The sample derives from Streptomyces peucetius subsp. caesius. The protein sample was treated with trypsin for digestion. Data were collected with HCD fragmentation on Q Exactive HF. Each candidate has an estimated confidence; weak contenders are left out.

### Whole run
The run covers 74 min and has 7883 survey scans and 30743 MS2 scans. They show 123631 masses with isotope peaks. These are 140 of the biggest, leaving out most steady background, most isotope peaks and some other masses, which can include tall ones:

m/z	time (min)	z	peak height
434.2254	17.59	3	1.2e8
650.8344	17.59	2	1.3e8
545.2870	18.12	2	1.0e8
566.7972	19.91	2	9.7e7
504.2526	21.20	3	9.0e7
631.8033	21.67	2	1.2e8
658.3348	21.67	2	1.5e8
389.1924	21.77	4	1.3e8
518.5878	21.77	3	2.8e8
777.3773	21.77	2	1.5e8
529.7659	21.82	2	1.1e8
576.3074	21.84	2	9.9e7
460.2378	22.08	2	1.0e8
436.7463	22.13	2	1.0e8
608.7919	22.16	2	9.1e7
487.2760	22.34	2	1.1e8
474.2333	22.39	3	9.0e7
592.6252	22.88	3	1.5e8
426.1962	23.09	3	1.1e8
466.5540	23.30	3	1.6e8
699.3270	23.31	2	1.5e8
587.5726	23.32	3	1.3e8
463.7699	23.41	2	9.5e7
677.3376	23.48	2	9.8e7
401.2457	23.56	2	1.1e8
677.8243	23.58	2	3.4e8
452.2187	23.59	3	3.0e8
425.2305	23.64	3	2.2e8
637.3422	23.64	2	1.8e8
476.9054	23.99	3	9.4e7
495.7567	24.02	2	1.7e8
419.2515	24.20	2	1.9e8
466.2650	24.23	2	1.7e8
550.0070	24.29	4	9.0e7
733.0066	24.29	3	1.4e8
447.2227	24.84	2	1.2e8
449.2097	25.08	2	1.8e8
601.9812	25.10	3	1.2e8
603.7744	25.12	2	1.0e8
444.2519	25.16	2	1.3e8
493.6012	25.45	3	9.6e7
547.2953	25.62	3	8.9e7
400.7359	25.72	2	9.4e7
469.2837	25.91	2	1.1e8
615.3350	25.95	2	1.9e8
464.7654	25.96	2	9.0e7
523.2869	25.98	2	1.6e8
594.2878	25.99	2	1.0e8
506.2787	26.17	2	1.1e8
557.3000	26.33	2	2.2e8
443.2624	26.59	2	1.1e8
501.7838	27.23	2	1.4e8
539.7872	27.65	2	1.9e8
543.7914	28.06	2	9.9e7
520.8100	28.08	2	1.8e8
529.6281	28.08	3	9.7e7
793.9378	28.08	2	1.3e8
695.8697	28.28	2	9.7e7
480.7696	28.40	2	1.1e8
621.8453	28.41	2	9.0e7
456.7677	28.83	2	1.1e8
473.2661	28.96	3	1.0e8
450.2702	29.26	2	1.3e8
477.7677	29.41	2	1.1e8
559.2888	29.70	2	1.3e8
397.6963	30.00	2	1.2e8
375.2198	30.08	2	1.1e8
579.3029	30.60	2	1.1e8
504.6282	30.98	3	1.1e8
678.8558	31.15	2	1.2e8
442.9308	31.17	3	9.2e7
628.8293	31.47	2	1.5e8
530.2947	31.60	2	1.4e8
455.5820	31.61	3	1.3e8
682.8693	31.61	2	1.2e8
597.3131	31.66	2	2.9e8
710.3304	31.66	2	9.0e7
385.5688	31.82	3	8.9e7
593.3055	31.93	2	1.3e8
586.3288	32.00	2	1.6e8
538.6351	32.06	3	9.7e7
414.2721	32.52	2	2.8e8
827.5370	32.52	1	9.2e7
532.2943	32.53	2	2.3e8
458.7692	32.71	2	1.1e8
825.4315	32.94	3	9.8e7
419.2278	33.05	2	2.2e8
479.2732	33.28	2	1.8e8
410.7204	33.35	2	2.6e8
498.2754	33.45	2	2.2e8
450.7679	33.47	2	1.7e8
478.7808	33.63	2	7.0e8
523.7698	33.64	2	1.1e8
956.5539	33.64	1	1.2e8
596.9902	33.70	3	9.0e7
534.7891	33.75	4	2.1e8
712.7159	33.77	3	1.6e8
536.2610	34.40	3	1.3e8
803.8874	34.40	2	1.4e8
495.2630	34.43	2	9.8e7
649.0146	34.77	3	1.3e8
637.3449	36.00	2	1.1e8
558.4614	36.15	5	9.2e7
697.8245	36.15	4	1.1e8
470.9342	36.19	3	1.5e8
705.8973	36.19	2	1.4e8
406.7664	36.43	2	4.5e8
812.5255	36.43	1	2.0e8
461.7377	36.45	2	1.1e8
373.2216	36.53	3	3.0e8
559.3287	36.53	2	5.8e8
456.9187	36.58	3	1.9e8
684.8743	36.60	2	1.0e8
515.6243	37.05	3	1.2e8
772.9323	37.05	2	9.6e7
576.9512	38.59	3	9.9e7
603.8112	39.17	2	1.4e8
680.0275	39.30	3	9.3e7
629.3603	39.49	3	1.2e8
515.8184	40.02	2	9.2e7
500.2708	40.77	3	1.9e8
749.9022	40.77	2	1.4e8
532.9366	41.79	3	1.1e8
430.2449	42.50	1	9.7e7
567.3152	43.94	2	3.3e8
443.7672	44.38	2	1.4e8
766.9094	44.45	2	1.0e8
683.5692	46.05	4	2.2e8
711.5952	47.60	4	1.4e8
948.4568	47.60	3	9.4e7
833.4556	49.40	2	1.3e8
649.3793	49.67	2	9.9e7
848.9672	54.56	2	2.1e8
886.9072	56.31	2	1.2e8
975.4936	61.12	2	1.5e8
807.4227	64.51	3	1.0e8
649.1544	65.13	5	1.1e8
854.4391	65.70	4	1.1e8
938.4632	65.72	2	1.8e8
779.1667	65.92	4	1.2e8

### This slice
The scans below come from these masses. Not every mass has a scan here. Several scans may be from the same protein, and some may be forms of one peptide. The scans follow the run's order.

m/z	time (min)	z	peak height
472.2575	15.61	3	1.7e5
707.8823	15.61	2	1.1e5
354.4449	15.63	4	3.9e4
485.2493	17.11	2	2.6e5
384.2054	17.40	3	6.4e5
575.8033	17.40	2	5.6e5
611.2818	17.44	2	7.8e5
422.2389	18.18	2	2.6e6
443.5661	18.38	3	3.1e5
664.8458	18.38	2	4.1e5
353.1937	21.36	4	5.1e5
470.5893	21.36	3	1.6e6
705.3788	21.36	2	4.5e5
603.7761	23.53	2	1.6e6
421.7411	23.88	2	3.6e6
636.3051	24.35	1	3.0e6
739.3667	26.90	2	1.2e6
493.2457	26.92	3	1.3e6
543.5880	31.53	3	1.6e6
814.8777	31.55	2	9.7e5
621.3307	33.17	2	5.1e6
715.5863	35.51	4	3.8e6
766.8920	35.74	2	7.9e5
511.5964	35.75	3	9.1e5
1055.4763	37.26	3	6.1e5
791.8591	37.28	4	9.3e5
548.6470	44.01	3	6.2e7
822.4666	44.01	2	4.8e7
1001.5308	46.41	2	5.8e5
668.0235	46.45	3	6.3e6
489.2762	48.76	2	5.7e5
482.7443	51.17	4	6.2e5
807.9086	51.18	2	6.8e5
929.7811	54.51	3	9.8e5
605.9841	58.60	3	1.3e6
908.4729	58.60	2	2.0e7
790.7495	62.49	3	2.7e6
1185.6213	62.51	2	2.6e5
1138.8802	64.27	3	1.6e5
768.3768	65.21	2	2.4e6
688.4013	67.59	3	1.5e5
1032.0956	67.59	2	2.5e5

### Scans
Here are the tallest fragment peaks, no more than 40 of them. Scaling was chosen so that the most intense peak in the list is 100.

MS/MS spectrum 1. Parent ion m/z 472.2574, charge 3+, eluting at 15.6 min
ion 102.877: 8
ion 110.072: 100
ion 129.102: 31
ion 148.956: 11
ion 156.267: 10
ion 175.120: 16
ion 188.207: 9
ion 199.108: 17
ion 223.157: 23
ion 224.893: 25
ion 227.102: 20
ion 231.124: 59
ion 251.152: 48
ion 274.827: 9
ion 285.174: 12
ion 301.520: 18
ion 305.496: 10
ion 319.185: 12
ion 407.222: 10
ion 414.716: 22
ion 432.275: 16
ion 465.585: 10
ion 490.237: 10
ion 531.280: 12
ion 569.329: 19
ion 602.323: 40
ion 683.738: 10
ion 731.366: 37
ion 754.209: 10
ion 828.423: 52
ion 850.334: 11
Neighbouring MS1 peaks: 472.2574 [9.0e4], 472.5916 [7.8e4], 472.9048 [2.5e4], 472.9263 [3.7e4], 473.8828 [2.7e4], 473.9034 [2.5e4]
Ranked matches:
- HLAKHPEAVQER (0.99)
Ion assignments:
ion	m/z
y(1)+	175.120
y(4)+	531.280
y(5)+	602.323
y(6)+	731.366
y(7)+	828.423
y(7)++	414.716
b(2)+	251.152
b(7)++	407.222
b(4)-H2O+	432.275
b(5)-H2O+	569.329
b(5)-H2O++	285.174
a(2)+	223.157
PE-CO internal	199.108
PE internal	227.102
immonium H	110.072

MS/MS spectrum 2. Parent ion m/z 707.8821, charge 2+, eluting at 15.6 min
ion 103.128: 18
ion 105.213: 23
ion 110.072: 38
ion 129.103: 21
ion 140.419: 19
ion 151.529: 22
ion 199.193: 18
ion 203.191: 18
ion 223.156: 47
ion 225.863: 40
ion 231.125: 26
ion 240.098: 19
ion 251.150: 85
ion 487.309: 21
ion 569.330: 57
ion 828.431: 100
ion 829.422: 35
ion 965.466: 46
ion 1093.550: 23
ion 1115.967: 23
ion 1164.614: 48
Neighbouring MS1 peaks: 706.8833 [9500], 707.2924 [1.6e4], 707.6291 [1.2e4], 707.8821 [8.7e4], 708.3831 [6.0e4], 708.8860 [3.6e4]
Ranked matches:
- HLAKHPEAVQER (0.90)
Ion assignments:
ion	m/z
y(7)+	828.431
y(8)+	965.466
y(10)+	1164.614
b(2)+	251.150
b(5)-H2O+	569.330
a(2)+	223.156
immonium H	110.072

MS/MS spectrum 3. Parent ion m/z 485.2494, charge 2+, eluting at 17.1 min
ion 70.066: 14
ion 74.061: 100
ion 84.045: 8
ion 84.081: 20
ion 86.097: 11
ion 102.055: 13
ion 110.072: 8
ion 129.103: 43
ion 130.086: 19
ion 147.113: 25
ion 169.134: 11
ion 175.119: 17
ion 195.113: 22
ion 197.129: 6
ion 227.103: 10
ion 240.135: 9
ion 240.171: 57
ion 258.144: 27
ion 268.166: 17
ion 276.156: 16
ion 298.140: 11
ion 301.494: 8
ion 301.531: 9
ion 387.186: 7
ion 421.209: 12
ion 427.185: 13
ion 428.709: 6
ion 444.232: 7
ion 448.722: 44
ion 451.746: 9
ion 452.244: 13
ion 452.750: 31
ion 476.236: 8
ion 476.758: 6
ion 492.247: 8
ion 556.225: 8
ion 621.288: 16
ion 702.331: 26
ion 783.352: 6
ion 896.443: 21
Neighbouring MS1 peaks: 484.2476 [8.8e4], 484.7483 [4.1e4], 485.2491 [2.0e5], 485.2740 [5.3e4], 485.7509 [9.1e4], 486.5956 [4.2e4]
Ranked matches:
- KEAYTETK (0.55)
Ion assignments:
ion	m/z
y(1)+	147.113
b(2)+	258.144
b(4)+	492.247
y(1)-H2O+	129.103
y(1)-NH3+	130.086
b(2)-H2O+	240.135
precursor-H2O++	476.236
immonium T	74.061
immonium E-H2O	84.045
immonium K-NH3	84.081
immonium E	102.055

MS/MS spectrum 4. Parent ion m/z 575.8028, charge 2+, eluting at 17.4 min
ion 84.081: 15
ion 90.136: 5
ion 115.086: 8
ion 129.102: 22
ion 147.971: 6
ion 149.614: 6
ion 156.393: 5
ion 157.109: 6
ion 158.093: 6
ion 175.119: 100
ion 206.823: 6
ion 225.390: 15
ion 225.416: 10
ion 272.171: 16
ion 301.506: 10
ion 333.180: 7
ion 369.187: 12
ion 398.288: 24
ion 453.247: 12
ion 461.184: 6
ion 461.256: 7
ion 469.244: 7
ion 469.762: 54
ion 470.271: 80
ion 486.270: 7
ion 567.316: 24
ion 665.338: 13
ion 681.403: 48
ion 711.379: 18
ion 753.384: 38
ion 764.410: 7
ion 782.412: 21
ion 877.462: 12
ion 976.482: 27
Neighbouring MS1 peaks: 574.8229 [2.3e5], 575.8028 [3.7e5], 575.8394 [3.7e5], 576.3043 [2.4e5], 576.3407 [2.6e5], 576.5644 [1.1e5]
Ranked matches:
- PDRAPQPVDR (0.99)
Ion assignments:
ion	m/z
y(1)+	175.119
y(4)+	486.270
y(6)+	711.379
y(7)+	782.412
y(8)++	469.762
b(3)+	369.187
b(6)+	665.338
b(9)+	976.482
y(1)-H2O+	157.109
y(1)-NH3+	158.093
y(4)-NH3+	469.244
y(7)-H2O+	764.410
y(8)-NH3++	461.256

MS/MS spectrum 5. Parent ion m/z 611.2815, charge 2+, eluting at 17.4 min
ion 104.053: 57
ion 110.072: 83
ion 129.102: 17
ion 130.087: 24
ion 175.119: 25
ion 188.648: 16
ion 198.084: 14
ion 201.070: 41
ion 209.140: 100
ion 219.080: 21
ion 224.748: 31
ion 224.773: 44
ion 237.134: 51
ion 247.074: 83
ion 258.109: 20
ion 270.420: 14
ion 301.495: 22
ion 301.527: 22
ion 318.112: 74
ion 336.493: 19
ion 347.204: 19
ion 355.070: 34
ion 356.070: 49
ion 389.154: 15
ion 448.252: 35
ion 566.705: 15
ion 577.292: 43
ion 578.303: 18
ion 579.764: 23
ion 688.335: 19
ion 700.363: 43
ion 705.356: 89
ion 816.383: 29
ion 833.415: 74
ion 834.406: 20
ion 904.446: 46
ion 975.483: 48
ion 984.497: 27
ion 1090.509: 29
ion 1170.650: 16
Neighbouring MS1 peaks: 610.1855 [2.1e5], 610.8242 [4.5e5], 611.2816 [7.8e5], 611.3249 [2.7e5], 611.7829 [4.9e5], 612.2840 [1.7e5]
Ranked matches:
- MDAAQQETTAR (0.99)
Ion assignments:
ion	m/z
y(1)+	175.119
y(3)+	347.204
y(4)+	448.252
y(5)+	577.292
y(6)+	705.356
y(7)+	833.415
y(8)+	904.446
y(9)+	975.483
y(10)+	1090.509
b(2)+	247.074
b(3)+	318.112
b(4)+	389.154
y(6)-NH3+	688.335
y(7)-NH3+	816.383
a(2)+	219.080
QE internal	258.109
immonium M	104.053

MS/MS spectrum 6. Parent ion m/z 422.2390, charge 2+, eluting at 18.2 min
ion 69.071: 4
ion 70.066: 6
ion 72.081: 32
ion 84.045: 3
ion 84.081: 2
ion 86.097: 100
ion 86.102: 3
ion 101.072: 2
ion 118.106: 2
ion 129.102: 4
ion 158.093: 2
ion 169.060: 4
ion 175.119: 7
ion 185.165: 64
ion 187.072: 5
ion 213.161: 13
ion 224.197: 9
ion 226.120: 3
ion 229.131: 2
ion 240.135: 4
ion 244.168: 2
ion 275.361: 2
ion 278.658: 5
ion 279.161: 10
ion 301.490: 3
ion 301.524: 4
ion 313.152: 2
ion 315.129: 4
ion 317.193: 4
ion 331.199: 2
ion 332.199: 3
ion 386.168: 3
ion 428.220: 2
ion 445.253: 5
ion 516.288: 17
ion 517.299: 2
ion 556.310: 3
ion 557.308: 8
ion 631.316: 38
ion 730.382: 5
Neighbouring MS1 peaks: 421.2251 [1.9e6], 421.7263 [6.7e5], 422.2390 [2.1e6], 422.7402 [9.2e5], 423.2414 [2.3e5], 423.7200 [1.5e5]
Ranked matches:
- IVDAQAAR (0.99)
Ion assignments:
ion	m/z
y(1)+	175.119
y(3)+	317.193
y(4)+	445.253
y(5)+	516.288
y(6)+	631.316
y(7)+	730.382
b(2)+	213.161
y(1)-NH3+	158.093
y(2)-NH3+	229.131
y(4)-NH3+	428.220
a(2)+	185.165
DA internal	187.072
DAQ internal	315.129
DAQA internal	386.168
immonium V	72.081
immonium Q-NH3	84.045
immonium L/I	86.097
immonium Q	101.072

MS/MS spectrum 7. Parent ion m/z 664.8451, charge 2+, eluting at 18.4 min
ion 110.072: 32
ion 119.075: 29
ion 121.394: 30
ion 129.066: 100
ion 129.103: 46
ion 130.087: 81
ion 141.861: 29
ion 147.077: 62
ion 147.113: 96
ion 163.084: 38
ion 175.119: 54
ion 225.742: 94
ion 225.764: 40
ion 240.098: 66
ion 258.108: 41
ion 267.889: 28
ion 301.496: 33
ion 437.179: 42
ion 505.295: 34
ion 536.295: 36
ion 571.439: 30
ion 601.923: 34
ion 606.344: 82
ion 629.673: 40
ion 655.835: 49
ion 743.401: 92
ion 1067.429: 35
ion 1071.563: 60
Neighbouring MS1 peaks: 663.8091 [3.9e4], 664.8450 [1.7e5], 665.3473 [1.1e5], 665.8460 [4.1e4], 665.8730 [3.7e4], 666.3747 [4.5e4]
Ranked matches:
- EQGGTIHTGTTVK (0.90)
Ion assignments:
ion	m/z
y(1)+	147.113
y(5)+	505.295
y(6)+	606.344
y(7)+	743.401
y(11)+	1071.563
y(11)++	536.295
b(2)+	258.108
y(1)-H2O+	129.103
y(1)-NH3+	130.087
b(2)-H2O+	240.098
precursor-H2O++	655.835
immonium H	110.072

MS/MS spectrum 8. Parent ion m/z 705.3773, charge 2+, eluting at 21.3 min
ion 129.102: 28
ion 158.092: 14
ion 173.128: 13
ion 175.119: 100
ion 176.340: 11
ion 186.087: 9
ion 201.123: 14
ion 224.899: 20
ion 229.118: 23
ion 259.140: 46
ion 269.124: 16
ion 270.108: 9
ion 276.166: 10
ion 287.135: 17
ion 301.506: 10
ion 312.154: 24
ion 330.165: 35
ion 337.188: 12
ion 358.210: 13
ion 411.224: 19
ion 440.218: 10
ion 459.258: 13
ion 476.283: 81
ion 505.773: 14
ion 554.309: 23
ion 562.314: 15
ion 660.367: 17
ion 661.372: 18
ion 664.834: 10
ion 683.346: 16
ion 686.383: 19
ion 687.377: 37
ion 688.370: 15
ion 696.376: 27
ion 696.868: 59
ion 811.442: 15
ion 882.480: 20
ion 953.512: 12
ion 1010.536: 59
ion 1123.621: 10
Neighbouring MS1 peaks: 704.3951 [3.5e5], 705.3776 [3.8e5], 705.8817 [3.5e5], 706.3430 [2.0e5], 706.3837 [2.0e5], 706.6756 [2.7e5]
Ranked matches:
- QGTIGAAKEHLER (0.99)
Ion assignments:
ion	m/z
y(1)+	175.119
y(4)+	554.309
y(5)+	683.346
y(6)+	811.442
y(7)+	882.480
y(8)+	953.512
y(9)+	1010.536
y(9)++	505.773
y(10)+	1123.621
y(10)++	562.314
b(2)+	186.087
b(3)+	287.135
b(3)-H2O+	269.124
b(3)-NH3+	270.108
b(5)-NH3+	440.218
a(2)+	158.092
a(3)+	259.140
precursor-H2O++	696.376
precursor-NH3++	696.868

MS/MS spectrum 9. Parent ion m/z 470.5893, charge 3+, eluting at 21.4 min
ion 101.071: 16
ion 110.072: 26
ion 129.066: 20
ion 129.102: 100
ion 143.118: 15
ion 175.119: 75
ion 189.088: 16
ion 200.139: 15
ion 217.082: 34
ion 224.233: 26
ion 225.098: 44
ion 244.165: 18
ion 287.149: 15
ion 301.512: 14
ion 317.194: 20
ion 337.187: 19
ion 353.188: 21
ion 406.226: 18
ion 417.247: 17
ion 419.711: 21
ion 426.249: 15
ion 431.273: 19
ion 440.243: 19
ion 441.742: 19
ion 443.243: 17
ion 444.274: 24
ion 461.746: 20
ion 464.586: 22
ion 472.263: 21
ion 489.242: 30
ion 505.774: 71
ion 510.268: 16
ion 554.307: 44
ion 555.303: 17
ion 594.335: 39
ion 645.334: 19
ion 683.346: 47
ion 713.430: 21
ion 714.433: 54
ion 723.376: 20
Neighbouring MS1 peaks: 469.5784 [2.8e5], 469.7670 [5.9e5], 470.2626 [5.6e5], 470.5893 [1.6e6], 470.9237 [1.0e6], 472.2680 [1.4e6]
Same neutral mass as scan 8, in a different charge state and at about the same time. Shared peaks include that scan's y(1)+, y(4)+, y(5)+ and y(9)++.
Ranked matches:
- QGTIGAAKEHLER (0.99)
Ion assignments:
ion	m/z
y(1)+	175.119
y(3)+	417.247
y(4)+	554.307
y(5)+	683.346
y(6)++	406.226
y(7)++	441.742
y(9)++	505.774
b(6)-H2O+	510.268
a(1)+	101.071
precursor-H2O+++	464.586
immonium H	110.072

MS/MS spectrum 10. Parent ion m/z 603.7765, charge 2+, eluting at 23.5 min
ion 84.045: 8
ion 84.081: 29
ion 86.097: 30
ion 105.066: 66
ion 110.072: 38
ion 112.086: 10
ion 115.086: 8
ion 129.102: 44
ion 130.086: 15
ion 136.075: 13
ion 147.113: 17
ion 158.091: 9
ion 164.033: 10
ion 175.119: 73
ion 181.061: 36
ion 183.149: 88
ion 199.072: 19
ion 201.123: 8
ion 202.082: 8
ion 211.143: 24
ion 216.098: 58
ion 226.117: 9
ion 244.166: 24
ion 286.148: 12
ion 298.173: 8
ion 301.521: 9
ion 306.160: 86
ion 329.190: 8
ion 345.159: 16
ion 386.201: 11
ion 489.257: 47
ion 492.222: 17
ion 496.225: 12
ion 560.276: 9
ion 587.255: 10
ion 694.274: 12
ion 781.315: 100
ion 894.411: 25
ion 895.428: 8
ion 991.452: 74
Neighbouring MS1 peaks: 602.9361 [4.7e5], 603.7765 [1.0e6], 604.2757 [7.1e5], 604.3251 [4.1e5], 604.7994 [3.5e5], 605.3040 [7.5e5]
Ranked matches:
- SQPISSDADMR (0.99)
Ion assignments:
ion	m/z
y(1)+	175.119
y(2)+	306.160
y(4)+	492.222
y(7)+	781.315
y(9)+	991.452
y(9)++	496.225
b(2)+	216.098
y(1)-NH3+	158.091
b(2)-NH3+	199.072
PI-CO internal	183.149
IS internal	201.123
PI internal	211.143
QP internal	226.117
immonium Q-NH3	84.045
immonium L/I	86.097
immonium R-NH3	112.086

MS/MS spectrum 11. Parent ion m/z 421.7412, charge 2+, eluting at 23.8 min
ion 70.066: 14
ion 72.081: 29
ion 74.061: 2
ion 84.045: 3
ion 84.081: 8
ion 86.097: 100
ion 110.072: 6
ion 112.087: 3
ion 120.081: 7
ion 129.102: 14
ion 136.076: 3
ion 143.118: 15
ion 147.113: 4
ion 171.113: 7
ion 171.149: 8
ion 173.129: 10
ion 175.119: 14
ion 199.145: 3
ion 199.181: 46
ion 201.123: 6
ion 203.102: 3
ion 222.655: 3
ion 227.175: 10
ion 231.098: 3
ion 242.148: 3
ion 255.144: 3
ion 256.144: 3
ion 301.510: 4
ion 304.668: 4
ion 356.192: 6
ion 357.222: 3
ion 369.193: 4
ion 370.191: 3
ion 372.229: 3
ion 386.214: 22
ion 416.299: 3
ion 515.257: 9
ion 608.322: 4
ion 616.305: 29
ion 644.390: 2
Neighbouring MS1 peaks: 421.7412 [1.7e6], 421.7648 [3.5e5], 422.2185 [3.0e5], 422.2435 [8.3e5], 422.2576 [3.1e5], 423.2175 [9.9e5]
Ranked matches:
- LLTEGGPR (0.98)
Ion assignments:
ion	m/z
y(1)+	175.119
y(4)+	386.214
y(5)+	515.257
y(6)+	616.305
b(2)+	227.175
y(2)-NH3+	255.144
y(7)-H2O++	356.192
a(2)+	199.181
TE-CO internal	203.102
TE internal	231.098
immonium P	70.066
immonium T	74.061
immonium E-H2O	84.045
immonium L/I	86.097
immonium R-NH3	112.087

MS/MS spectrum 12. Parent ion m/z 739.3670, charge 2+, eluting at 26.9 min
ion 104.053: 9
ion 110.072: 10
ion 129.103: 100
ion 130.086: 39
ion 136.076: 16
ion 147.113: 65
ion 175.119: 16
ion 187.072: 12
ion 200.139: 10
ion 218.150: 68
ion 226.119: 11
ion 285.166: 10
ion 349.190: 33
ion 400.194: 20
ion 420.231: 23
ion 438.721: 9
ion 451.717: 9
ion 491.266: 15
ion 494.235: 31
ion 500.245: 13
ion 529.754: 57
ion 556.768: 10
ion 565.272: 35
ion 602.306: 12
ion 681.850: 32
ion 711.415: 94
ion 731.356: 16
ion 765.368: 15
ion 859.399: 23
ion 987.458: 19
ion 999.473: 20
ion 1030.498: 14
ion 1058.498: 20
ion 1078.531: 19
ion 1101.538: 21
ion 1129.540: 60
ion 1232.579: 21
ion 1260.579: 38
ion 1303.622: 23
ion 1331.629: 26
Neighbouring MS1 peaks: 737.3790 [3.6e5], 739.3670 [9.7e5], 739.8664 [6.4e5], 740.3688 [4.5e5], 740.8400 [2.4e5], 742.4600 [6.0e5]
Ranked matches:
- DAGRPFSQQAAMAK (0.99)
Ion assignments:
ion	m/z
y(1)+	147.113
y(2)+	218.150
y(3)+	349.190
y(4)+	420.231
y(5)+	491.266
y(10)+	1078.531
y(13)++	681.850
b(2)+	187.072
b(4)+	400.194
b(7)+	731.356
b(8)+	859.399
b(9)+	987.458
b(9)++	494.235
b(10)+	1058.498
b(10)++	529.754
b(11)+	1129.540
b(11)++	565.272
b(12)+	1260.579
b(13)+	1331.629
y(1)-H2O+	129.103
y(1)-NH3+	130.086
y(2)-H2O+	200.139
a(11)+	1101.538
a(12)+	1232.579
a(13)+	1303.622
AGR internal	285.166
immonium M	104.053

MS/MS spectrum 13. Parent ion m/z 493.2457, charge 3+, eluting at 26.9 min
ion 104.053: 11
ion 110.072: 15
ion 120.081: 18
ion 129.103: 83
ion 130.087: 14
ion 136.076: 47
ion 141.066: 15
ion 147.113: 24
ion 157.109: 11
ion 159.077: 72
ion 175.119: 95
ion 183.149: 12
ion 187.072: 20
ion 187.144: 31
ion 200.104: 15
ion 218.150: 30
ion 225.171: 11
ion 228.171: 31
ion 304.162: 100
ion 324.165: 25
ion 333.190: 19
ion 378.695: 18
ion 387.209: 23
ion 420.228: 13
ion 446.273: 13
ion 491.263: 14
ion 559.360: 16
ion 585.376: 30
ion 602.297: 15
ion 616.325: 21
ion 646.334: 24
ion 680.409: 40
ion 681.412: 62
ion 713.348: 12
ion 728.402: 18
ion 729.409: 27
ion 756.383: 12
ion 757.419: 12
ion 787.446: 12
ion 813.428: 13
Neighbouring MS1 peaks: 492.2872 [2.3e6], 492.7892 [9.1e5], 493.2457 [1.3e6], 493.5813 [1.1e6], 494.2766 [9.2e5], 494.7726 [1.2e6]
The same neutral mass as scan 12, at another charge and at about the same time. Recurring here: scan 12's b(2)+, y(1)+, y(2)+, y(4)+ and y(5)+.
Ranked matches:
- DAGRPFSQQAAMAK (0.90)
Ion assignments:
ion	m/z
y(1)+	147.113
y(2)+	218.150
y(4)+	420.228
y(5)+	491.263
y(12)++	646.334
b(2)+	187.072
y(1)-H2O+	129.103
y(1)-NH3+	130.087
y(6)-NH3+	602.297
a(2)+	159.077
immonium M	104.053
immonium F	120.081

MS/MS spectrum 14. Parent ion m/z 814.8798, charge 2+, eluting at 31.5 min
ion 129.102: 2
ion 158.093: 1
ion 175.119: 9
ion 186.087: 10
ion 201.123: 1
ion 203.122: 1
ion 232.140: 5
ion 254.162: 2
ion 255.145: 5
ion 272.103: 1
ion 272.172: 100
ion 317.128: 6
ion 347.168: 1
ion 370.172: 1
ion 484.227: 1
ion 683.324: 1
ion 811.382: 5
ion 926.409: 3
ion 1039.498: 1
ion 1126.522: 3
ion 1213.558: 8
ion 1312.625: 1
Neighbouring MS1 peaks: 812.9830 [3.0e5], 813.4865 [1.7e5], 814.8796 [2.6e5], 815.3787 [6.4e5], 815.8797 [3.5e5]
Ranked matches:
- ANMVSSLDGAAQHDGR (0.99)
Ion assignments:
ion	m/z
y(1)+	175.119
y(2)+	232.140
y(3)+	347.168
y(4)+	484.227
y(6)+	683.324
y(8)+	811.382
y(9)+	926.409
y(10)+	1039.498
y(11)+	1126.522
y(12)+	1213.558
y(13)+	1312.625
b(2)+	186.087
b(3)+	317.128
a(2)+	158.093

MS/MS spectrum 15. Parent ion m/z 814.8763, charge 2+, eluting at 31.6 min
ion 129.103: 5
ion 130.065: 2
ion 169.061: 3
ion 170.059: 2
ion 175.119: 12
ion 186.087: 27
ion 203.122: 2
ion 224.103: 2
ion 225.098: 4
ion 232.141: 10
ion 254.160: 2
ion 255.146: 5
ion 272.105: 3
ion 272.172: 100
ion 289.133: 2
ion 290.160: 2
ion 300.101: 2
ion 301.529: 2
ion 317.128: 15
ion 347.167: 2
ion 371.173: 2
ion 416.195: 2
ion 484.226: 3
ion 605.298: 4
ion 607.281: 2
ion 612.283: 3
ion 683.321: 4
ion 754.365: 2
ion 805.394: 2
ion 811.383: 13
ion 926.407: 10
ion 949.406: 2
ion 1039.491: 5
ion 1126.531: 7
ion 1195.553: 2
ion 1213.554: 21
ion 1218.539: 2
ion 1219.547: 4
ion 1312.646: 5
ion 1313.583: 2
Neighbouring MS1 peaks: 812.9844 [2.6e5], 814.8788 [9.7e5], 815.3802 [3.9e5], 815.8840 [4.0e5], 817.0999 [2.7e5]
The same precursor as scan 14 and at about the same time. The peaks in common include that scan's y(3)+, y(4)+, y(6)+, y(8)+, y(9)+, y(10)+, y(11)+ and y(12)+.
Ranked matches:
- ANMVSSLDGAAQHDGR (0.99)
Ion assignments:
ion	m/z
y(1)+	175.119
y(2)+	232.141
y(3)+	347.167
y(4)+	484.226
y(5)+	612.283
y(6)+	683.321
y(7)+	754.365
y(8)+	811.383
y(9)+	926.407
y(10)+	1039.491
y(11)+	1126.531
y(12)+	1213.554
y(12)++	607.281
b(2)+	186.087
b(3)+	317.128
b(4)+	416.195
y(12)-H2O+	1195.553
b(2)-NH3+	169.061
b(3)-NH3+	300.101
a(3)+	289.133

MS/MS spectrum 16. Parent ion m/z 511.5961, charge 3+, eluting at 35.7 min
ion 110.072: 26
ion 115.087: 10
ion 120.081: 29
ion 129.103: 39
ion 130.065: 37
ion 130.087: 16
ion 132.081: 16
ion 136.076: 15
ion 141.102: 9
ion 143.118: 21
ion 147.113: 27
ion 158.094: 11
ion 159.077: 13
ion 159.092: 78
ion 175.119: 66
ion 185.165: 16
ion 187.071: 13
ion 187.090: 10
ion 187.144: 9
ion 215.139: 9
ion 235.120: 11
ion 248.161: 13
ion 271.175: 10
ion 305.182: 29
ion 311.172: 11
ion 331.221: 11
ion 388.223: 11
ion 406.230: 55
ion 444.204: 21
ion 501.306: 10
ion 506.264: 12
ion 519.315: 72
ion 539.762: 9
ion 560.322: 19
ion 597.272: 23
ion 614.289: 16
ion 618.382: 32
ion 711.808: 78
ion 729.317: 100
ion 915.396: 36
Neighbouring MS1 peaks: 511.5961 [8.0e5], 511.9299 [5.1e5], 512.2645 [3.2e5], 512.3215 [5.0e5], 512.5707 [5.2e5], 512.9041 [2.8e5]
Ranked matches:
- AVRDGDDWVITGTK (0.99)
Ion assignments:
ion	m/z
y(1)+	147.113
y(2)+	248.161
y(3)+	305.182
y(4)+	406.230
y(5)+	519.315
y(6)+	618.382
b(6)+	614.289
b(7)+	729.317
b(8)+	915.396
y(1)-H2O+	129.103
y(1)-NH3+	130.087
y(4)-H2O+	388.223
y(5)-H2O+	501.306
a(2)+	143.118
TG internal	159.077
IT-CO internal	187.144
IT internal	215.139
immonium W	159.092

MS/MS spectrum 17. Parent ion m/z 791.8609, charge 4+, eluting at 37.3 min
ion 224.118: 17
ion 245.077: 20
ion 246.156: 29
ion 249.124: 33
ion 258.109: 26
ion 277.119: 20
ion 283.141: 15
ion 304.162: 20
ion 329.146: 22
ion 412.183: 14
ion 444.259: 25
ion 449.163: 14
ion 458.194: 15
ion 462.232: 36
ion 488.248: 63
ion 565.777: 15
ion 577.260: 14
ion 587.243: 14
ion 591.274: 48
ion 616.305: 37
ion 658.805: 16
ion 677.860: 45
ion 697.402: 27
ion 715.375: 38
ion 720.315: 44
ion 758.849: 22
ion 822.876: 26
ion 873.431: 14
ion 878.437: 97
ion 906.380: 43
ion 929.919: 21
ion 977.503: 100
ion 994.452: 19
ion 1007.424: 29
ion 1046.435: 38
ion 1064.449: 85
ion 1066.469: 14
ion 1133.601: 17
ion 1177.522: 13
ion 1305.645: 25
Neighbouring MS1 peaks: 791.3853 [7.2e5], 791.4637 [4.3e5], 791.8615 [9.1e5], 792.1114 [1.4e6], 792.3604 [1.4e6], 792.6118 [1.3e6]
Ranked matches:
- KKSGSAGDAADAAGEAEQVDELGTDAEESEAR (0.90)
Ion assignments:
ion	m/z
y(2)+	246.156
y(4)+	462.232
y(5)+	591.274
y(6)+	720.315
y(8)+	906.380
y(9)+	1007.424
y(10)+	1064.449
y(11)+	1177.522
b(10)+	873.431
b(13)++	565.777
b(15)++	658.805
b(17)++	758.849
b(18)++	822.876
b(20)++	929.919
b(21)++	994.452
y(10)-H2O+	1046.435
DE internal	245.077
EQ internal	258.109
AEQ internal	329.146
Probably mixed in: FEGDGVVYVQPSER, 2+, precursor 791.38. Ions: b(2)+ 277.119, y(2)+ 304.162, b(4)+ 449.163, y(4)+ 488.248, y(5)+ 616.305, y(6)+ 715.375, y(7)+ 878.437, y(8)+ 977.503, y(10)+ 1133.601, y(12)+ 1305.645

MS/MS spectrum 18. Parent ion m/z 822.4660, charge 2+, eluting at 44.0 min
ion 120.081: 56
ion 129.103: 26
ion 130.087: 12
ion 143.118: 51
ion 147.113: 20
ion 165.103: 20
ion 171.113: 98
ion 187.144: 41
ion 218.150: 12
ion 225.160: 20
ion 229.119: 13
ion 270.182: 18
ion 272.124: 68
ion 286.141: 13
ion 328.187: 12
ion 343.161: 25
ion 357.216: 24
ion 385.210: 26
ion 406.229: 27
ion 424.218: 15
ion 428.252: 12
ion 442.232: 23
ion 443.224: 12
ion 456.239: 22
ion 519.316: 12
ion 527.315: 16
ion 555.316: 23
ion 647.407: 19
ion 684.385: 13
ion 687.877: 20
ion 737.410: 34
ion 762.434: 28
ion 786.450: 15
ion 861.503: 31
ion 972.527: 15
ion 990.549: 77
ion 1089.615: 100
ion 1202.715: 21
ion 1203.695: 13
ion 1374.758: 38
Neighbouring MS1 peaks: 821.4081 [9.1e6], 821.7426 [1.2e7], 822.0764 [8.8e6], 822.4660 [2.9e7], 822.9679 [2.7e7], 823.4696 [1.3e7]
Ranked matches:
- VAVGDIVEVDKISTAK (0.99)
Ion assignments:
ion	m/z
y(1)+	147.113
y(2)+	218.150
y(4)+	406.229
y(5)+	519.316
y(6)+	647.407
y(7)+	762.434
y(8)+	861.503
y(9)+	990.549
y(10)+	1089.615
y(11)+	1202.715
y(13)+	1374.758
y(13)++	687.877
y(14)++	737.410
b(2)+	171.113
b(3)+	270.182
b(5)+	442.232
b(6)+	555.316
y(1)-H2O+	129.103
y(1)-NH3+	130.087
y(9)-H2O+	972.527
b(5)-H2O+	424.218
a(2)+	143.118
a(6)+	527.315
DI internal	229.119
VGD internal	272.124
GDI internal	286.141
DIV internal	328.187
AVGD internal	343.161
DKI internal	357.216
VGDI internal	385.210

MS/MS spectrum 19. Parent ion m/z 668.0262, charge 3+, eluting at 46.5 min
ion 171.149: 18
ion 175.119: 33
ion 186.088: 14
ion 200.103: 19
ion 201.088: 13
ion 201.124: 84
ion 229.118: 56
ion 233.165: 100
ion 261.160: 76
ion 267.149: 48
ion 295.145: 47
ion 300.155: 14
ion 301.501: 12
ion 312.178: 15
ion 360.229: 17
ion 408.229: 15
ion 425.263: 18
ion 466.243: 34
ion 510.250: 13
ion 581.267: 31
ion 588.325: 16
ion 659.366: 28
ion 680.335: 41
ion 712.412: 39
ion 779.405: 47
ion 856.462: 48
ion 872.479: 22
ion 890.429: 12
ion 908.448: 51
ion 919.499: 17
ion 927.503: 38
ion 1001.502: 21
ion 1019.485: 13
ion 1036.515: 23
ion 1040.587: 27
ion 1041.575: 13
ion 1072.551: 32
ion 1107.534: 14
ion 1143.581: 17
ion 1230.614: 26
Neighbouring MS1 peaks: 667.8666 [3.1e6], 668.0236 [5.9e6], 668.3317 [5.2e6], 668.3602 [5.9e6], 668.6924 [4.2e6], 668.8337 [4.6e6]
Ranked matches:
- FIVVGAGQSAAENVAYLHR (0.99)
Ion assignments:
ion	m/z
y(1)+	175.119
y(2)+	312.178
y(3)+	425.263
y(4)+	588.325
y(5)+	659.366
y(7)+	872.479
y(8)+	1001.502
y(9)+	1072.551
y(10)+	1143.581
y(11)+	1230.614
b(2)+	261.160
b(3)+	360.229
y(3)-NH3+	408.229
a(2)+	233.165
GAG internal	186.088

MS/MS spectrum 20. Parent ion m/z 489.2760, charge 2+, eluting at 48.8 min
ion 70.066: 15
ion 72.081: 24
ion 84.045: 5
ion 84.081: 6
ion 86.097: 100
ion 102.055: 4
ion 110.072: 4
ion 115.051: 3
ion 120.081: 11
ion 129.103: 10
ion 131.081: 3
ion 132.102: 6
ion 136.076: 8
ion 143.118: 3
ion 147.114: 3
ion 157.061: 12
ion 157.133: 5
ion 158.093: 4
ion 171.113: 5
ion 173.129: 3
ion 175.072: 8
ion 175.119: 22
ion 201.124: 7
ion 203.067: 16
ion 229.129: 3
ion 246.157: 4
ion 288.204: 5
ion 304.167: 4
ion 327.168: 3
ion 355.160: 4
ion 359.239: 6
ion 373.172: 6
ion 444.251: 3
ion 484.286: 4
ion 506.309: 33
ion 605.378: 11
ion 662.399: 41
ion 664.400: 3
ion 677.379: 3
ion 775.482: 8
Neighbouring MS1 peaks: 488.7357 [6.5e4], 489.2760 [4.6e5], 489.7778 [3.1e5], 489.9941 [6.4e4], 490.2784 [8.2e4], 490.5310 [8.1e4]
Ranked matches:
- SDLGVFLAR (0.99)
Ion assignments:
ion	m/z
y(1)+	175.119
y(2)+	246.157
y(3)+	359.239
y(4)+	506.309
y(5)+	605.378
y(6)+	662.399
y(7)+	775.482
b(2)+	203.067
b(4)+	373.172
y(1)-NH3+	158.093
y(2)-NH3+	229.129
b(4)-H2O+	355.160
a(2)+	175.072
LG-CO internal	143.118
LG internal	171.113
GVF internal	304.167
immonium V	72.081
immonium L/I	86.097
immonium F	120.081

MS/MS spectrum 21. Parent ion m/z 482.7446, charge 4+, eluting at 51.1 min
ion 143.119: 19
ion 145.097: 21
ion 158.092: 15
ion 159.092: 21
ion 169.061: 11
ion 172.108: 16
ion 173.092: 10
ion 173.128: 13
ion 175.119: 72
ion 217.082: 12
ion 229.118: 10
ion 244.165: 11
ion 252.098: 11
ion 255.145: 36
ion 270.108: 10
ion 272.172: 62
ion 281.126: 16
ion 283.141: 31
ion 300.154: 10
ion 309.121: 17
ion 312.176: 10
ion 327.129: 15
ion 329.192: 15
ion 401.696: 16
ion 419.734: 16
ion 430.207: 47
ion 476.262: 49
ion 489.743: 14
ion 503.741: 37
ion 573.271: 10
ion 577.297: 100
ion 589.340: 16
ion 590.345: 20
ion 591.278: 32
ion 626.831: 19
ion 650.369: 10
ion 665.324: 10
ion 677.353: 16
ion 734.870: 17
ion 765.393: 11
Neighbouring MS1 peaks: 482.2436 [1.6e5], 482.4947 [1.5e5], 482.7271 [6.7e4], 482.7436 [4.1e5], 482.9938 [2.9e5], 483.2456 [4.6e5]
Ranked matches:
- EGTGLDTVWERLEQHR at M+2 (0.90)
Ion assignments:
ion	m/z
y(1)+	175.119
y(2)+	312.176
y(6)++	419.734
y(8)++	577.297
y(9)++	626.831
y(10)++	677.353
y(11)++	734.870
y(1)-NH3+	158.092
b(2)-H2O+	169.061
b(3)-H2O+	270.108
b(4)-H2O+	327.129
immonium W	159.092

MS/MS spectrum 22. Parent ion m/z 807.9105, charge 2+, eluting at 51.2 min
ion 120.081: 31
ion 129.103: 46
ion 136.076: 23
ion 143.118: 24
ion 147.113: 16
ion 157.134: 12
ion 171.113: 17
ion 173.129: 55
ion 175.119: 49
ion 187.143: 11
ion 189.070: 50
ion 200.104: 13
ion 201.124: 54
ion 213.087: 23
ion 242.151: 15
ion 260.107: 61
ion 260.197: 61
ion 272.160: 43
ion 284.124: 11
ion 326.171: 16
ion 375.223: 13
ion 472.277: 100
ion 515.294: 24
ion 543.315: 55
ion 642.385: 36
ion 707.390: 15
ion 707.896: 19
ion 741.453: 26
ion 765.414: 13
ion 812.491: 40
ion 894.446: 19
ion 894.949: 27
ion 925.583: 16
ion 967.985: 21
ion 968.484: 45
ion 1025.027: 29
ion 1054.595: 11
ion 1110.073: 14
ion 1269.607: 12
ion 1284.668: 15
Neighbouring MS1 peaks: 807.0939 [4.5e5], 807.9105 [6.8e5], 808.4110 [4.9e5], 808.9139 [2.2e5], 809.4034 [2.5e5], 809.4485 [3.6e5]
Ranked matches:
- MGAADDELAVVAPDLK (0.99)
Ion assignments:
ion	m/z
y(1)+	147.113
y(2)+	260.197
y(3)+	375.223
y(4)+	472.277
y(5)+	543.315
y(6)+	642.385
y(7)+	741.453
y(8)+	812.491
y(9)+	925.583
y(12)+	1284.668
b(2)+	189.070
b(3)+	260.107
y(1)-H2O+	129.103
AV-CO internal	143.118
AV internal	171.113
GAA internal	200.104
PD internal	213.087
APD internal	284.124
PDL internal	326.171

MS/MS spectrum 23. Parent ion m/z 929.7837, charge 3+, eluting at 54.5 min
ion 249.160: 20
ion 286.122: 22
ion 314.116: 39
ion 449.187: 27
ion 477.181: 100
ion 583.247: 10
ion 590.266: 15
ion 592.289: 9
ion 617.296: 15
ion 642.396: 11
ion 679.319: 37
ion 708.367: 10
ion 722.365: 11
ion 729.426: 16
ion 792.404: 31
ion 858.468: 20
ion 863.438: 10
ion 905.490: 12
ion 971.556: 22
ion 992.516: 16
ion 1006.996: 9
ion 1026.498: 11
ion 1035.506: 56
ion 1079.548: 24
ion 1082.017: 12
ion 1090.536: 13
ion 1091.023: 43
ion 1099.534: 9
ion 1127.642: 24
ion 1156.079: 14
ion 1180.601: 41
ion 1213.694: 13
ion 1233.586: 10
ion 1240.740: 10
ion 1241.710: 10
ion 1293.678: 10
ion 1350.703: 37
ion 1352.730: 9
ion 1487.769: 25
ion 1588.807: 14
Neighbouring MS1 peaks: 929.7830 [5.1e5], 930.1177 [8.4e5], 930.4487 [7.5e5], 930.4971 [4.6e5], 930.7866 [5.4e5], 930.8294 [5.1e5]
Ranked matches:
- C[Pyro-carbamidomethyl]GIYLQGGTEHTHGITSSLLSNTAMR (0.70)
Ion assignments:
ion	m/z
y(5)+	592.289
y(6)+	679.319
y(7)+	792.404
y(8)+	905.490
y(9)+	992.516
y(10)+	1079.548
y(11)+	1180.601
y(12)+	1293.678
y(13)+	1350.703
y(14)+	1487.769
y(15)+	1588.807
y(16)++	863.438
y(19)++	1006.996
y(20)++	1035.506
y(21)++	1099.534
y(22)++	1156.079
b(3)+	314.116
b(4)+	477.181
b(5)+	590.266
y(20)-H2O++	1026.498
y(21)-H2O++	1090.536
y(21)-NH3++	1091.023
a(3)+	286.122
a(4)+	449.187

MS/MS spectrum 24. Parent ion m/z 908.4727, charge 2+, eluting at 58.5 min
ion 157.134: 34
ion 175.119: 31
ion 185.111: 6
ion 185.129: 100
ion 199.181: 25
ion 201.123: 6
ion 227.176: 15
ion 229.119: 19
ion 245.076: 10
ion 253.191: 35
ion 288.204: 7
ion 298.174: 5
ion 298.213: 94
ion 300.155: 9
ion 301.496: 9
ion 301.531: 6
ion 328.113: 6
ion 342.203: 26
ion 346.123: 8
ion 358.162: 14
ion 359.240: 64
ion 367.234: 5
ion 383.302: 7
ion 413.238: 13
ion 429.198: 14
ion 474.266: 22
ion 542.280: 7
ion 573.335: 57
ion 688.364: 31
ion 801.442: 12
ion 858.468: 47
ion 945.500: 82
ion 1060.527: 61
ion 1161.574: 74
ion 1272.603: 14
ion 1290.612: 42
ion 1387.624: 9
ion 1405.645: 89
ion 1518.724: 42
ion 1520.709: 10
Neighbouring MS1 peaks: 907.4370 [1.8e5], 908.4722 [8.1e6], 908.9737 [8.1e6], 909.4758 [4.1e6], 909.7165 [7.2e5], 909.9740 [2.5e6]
Ranked matches:
- IAILDETDSGLDVDALR (0.50)
- LAILDETDSGLDVDALR (0.50)
Ion assignments, taking the likeliest candidate:
ion	m/z
y(1)+	175.119
y(2)+	288.204
y(3)+	359.240
y(4)+	474.266
y(5)+	573.335
y(6)+	688.364
y(7)+	801.442
y(8)+	858.468
y(9)+	945.500
y(10)+	1060.527
y(11)+	1161.574
y(12)+	1290.612
y(13)+	1405.645
y(14)+	1518.724
b(2)+	185.129
b(3)+	298.213
y(12)-H2O+	1272.603
y(13)-H2O+	1387.624
a(2)+	157.134
IL-CO internal	199.181
LD-CO internal	201.123
IL internal	227.176
LD internal	229.119
DE internal	245.076
DAL internal	300.155
DET-H2O internal	328.113
ILD internal	342.203
DET internal	346.123
LDE internal	358.162
AILD internal	413.238

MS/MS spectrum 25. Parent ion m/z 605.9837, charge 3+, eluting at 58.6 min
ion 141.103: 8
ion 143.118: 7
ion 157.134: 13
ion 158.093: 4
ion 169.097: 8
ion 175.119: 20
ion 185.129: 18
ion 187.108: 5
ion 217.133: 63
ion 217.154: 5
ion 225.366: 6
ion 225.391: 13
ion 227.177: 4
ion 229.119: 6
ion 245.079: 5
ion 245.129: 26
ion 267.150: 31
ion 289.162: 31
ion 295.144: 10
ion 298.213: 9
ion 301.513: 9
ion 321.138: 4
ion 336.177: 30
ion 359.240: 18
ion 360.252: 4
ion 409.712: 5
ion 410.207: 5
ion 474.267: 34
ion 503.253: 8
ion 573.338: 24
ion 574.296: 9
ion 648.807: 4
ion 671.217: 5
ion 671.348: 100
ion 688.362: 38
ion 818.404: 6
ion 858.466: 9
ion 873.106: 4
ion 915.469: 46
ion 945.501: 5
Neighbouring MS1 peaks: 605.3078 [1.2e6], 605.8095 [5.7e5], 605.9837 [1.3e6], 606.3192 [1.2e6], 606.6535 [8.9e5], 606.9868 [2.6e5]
Ranked matches:
- IAILDETDSGLDVDALR (0.50)
- LAILDETDSGLDVDALR (0.50)
Ion assignments, taking the likeliest candidate:
ion	m/z
y(1)+	175.119
y(3)+	359.240
y(4)+	474.267
y(5)+	573.338
y(6)+	688.362
y(8)+	858.466
y(9)+	945.501
b(2)+	185.129
b(3)+	298.213
y(1)-NH3+	158.093
a(2)+	157.134
IL internal	227.177
LD internal	229.119
DE internal	245.079
Probably mixed in: FFPFPAVDGGR, 2+, precursor 605.31. Ions: y(3)+ 289.162, b(2)+ 295.144, y(6)+ 574.296, y(7)+ 671.348, y(9)+ 915.469

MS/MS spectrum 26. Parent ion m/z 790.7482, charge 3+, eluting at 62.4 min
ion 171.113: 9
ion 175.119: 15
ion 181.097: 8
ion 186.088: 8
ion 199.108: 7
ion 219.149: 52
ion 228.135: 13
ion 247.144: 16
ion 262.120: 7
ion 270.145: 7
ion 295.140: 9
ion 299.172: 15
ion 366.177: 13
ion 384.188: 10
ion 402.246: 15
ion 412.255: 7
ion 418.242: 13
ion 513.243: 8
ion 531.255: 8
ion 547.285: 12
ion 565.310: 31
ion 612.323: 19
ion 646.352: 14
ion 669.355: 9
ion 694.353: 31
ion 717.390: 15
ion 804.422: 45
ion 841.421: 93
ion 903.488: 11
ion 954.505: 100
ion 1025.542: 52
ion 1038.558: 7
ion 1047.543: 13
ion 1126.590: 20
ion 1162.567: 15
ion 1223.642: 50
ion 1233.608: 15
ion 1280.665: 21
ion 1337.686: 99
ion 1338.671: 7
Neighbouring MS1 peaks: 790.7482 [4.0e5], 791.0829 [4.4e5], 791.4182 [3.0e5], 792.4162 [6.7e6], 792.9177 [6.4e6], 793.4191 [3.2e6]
Ranked matches:
- VQALQELAGQVADGSVSAVEATAR (0.99)
Ion assignments:
ion	m/z
y(1)+	175.119
y(4)+	418.242
y(5)+	547.285
y(6)+	646.352
y(7)+	717.390
y(8)+	804.422
y(9)+	903.488
y(11)+	1047.543
y(12)+	1162.567
y(13)+	1233.608
b(2)+	228.135
b(3)+	299.172
b(4)+	412.255
b(6)+	669.355
b(10)+	1038.558

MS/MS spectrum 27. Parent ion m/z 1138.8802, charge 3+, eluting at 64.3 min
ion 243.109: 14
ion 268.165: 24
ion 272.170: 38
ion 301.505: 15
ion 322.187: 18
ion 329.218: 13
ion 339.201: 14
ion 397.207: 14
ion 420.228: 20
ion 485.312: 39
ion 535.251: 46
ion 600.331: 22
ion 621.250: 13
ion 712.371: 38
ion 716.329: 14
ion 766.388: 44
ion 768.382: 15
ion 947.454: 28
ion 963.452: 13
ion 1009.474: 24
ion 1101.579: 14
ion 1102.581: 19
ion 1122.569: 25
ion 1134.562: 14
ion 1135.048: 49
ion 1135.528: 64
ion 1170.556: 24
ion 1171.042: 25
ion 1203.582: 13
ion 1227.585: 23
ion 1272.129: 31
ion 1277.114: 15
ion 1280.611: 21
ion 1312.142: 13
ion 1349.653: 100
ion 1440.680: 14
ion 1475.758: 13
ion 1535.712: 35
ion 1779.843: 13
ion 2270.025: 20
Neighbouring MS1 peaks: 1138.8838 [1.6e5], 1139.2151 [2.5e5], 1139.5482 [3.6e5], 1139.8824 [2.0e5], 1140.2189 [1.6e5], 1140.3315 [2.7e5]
Ranked matches: unassigned

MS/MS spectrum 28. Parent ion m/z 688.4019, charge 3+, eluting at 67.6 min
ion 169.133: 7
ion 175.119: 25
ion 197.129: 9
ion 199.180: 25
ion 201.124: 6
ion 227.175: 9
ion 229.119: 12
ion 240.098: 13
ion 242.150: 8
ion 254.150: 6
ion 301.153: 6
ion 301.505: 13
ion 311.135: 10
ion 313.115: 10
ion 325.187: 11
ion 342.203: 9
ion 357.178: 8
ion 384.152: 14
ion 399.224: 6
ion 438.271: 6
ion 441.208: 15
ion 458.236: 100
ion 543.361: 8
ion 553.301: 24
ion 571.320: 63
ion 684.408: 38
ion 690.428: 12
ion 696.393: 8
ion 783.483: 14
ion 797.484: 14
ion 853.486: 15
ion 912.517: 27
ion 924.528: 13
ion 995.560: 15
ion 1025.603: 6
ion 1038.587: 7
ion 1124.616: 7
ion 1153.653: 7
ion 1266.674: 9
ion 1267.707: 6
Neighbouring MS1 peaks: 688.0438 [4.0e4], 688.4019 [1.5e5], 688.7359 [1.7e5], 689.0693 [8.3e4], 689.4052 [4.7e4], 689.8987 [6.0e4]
Ranked matches:
- LIGDLTTPVGALDLLLPGER (0.99)
Ion assignments:
ion	m/z
y(1)+	175.119
y(4)+	458.236
y(5)+	571.320
y(6)+	684.408
y(7)+	797.484
y(8)+	912.517
y(9)+	1025.603
y(11)+	1153.653
b(2)+	227.175
b(4)+	399.224
b(11)+	1038.587
y(4)-NH3+	441.208
y(5)-H2O+	553.301
b(7)-H2O+	696.393
a(2)+	199.180
PV-CO internal	169.133
PV internal	197.129
DL-CO internal	201.124
DL internal	229.119
GAL internal	242.150
PVG internal	254.150
PVGA internal	325.187
LDL internal	342.203
GALD internal	357.178
PVGAL internal	438.271

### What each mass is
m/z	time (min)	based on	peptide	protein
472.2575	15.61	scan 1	HLAKHPEAVQER	-
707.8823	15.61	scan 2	HLAKHPEAVQER	-
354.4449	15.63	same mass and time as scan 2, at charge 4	HLAKHPEAVQER	-
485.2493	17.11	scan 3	KEAYTETK (uncertain)	-
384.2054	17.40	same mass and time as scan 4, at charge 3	PDRAPQPVDR	Acyl-CoA dehydrogenase family protein (A0ABY6I230)
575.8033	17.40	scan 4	PDRAPQPVDR	Acyl-CoA dehydrogenase family protein (A0ABY6I230)
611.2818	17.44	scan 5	MDAAQQETTAR	DNA-binding protein (A0ABY6I8H5)
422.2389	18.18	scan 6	IVDAQAAR	-
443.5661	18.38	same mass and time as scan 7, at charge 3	EQGGTIHTGTTVK	NAD(P)/FAD-dependent oxidoreductase (A0ABY6IEM5)
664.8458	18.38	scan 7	EQGGTIHTGTTVK	NAD(P)/FAD-dependent oxidoreductase (A0ABY6IEM5)
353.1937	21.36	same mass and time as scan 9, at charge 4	QGTIGAAKEHLER	-
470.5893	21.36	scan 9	QGTIGAAKEHLER	-
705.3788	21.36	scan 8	QGTIGAAKEHLER	-
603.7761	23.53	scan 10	SQPISSDADMR	Pyrimidine reductase family protein (A0ABY6IGW8)
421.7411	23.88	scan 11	LLTEGGPR	Pyrimidine reductase family protein (A0ABY6IGW8)
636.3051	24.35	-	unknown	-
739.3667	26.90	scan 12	DAGRPFSQQAAMAK	Acyl-CoA dehydrogenase family protein (A0ABY6I230)
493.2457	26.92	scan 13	DAGRPFSQQAAMAK	Acyl-CoA dehydrogenase family protein (A0ABY6I230)
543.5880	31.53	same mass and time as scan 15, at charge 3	ANMVSSLDGAAQHDGR	Pyrimidine reductase family protein (A0ABY6IGW8)
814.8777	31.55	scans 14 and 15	ANMVSSLDGAAQHDGR	Pyrimidine reductase family protein (A0ABY6IGW8)
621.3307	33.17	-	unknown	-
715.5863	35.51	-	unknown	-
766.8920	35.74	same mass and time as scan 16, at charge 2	AVRDGDDWVITGTK	Acyl-CoA dehydrogenase family protein (A0ABY6I230)
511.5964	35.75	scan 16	AVRDGDDWVITGTK	Acyl-CoA dehydrogenase family protein (A0ABY6I230)
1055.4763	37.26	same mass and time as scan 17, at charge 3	KKSGSAGDAADAAGEAEQVDELGTDAEESEAR	-
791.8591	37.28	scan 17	KKSGSAGDAADAAGEAEQVDELGTDAEESEAR	-
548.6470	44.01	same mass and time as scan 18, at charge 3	VAVGDIVEVDKISTAK	-
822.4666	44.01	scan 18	VAVGDIVEVDKISTAK	-
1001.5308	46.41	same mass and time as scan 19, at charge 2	FIVVGAGQSAAENVAYLHR	-
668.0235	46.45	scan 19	FIVVGAGQSAAENVAYLHR	-
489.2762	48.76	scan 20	SDLGVFLAR	-
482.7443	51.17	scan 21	EGTGLDTVWERLEQHR at M+2	-
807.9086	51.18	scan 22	MGAADDELAVVAPDLK	-
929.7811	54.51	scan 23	C[Pyro-carbamidomethyl]GIYLQGGTEHTHGITSSLLSNTAMR (uncertain)	-
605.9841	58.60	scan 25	IAILDETDSGLDVDALR (I or L uncertain)	-
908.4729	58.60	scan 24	IAILDETDSGLDVDALR (I or L uncertain)	-
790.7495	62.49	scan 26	VQALQELAGQVADGSVSAVEATAR	DNA-binding protein (A0ABY6I8H5)
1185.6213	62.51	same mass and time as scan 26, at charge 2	VQALQELAGQVADGSVSAVEATAR	DNA-binding protein (A0ABY6I8H5)
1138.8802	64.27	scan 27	unknown	-
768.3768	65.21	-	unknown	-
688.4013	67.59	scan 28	LIGDLTTPVGALDLLLPGER	-
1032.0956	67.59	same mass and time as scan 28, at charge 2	LIGDLTTPVGALDLLLPGER	-

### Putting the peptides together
- Scans 4, 12, 13 and 16: 3 peptides of Acyl-CoA dehydrogenase family protein (OGH68_05850, A0ABY6I230). These scans cover residues 2-11, 149-162 and 314-327 of its 390 residues.
- Scans 5 and 26: 2 peptides of DNA-binding protein (OGH68_18700, A0ABY6I8H5). These scans cover residues 1-11 and 73-96 of its 182 residues.
- Scans 10, 11, 14 and 15: 3 peptides of Pyrimidine reductase family protein (OGH68_29355, A0ABY6IGW8). These scans cover residues 65-91 and 211-218 of its 279 residues.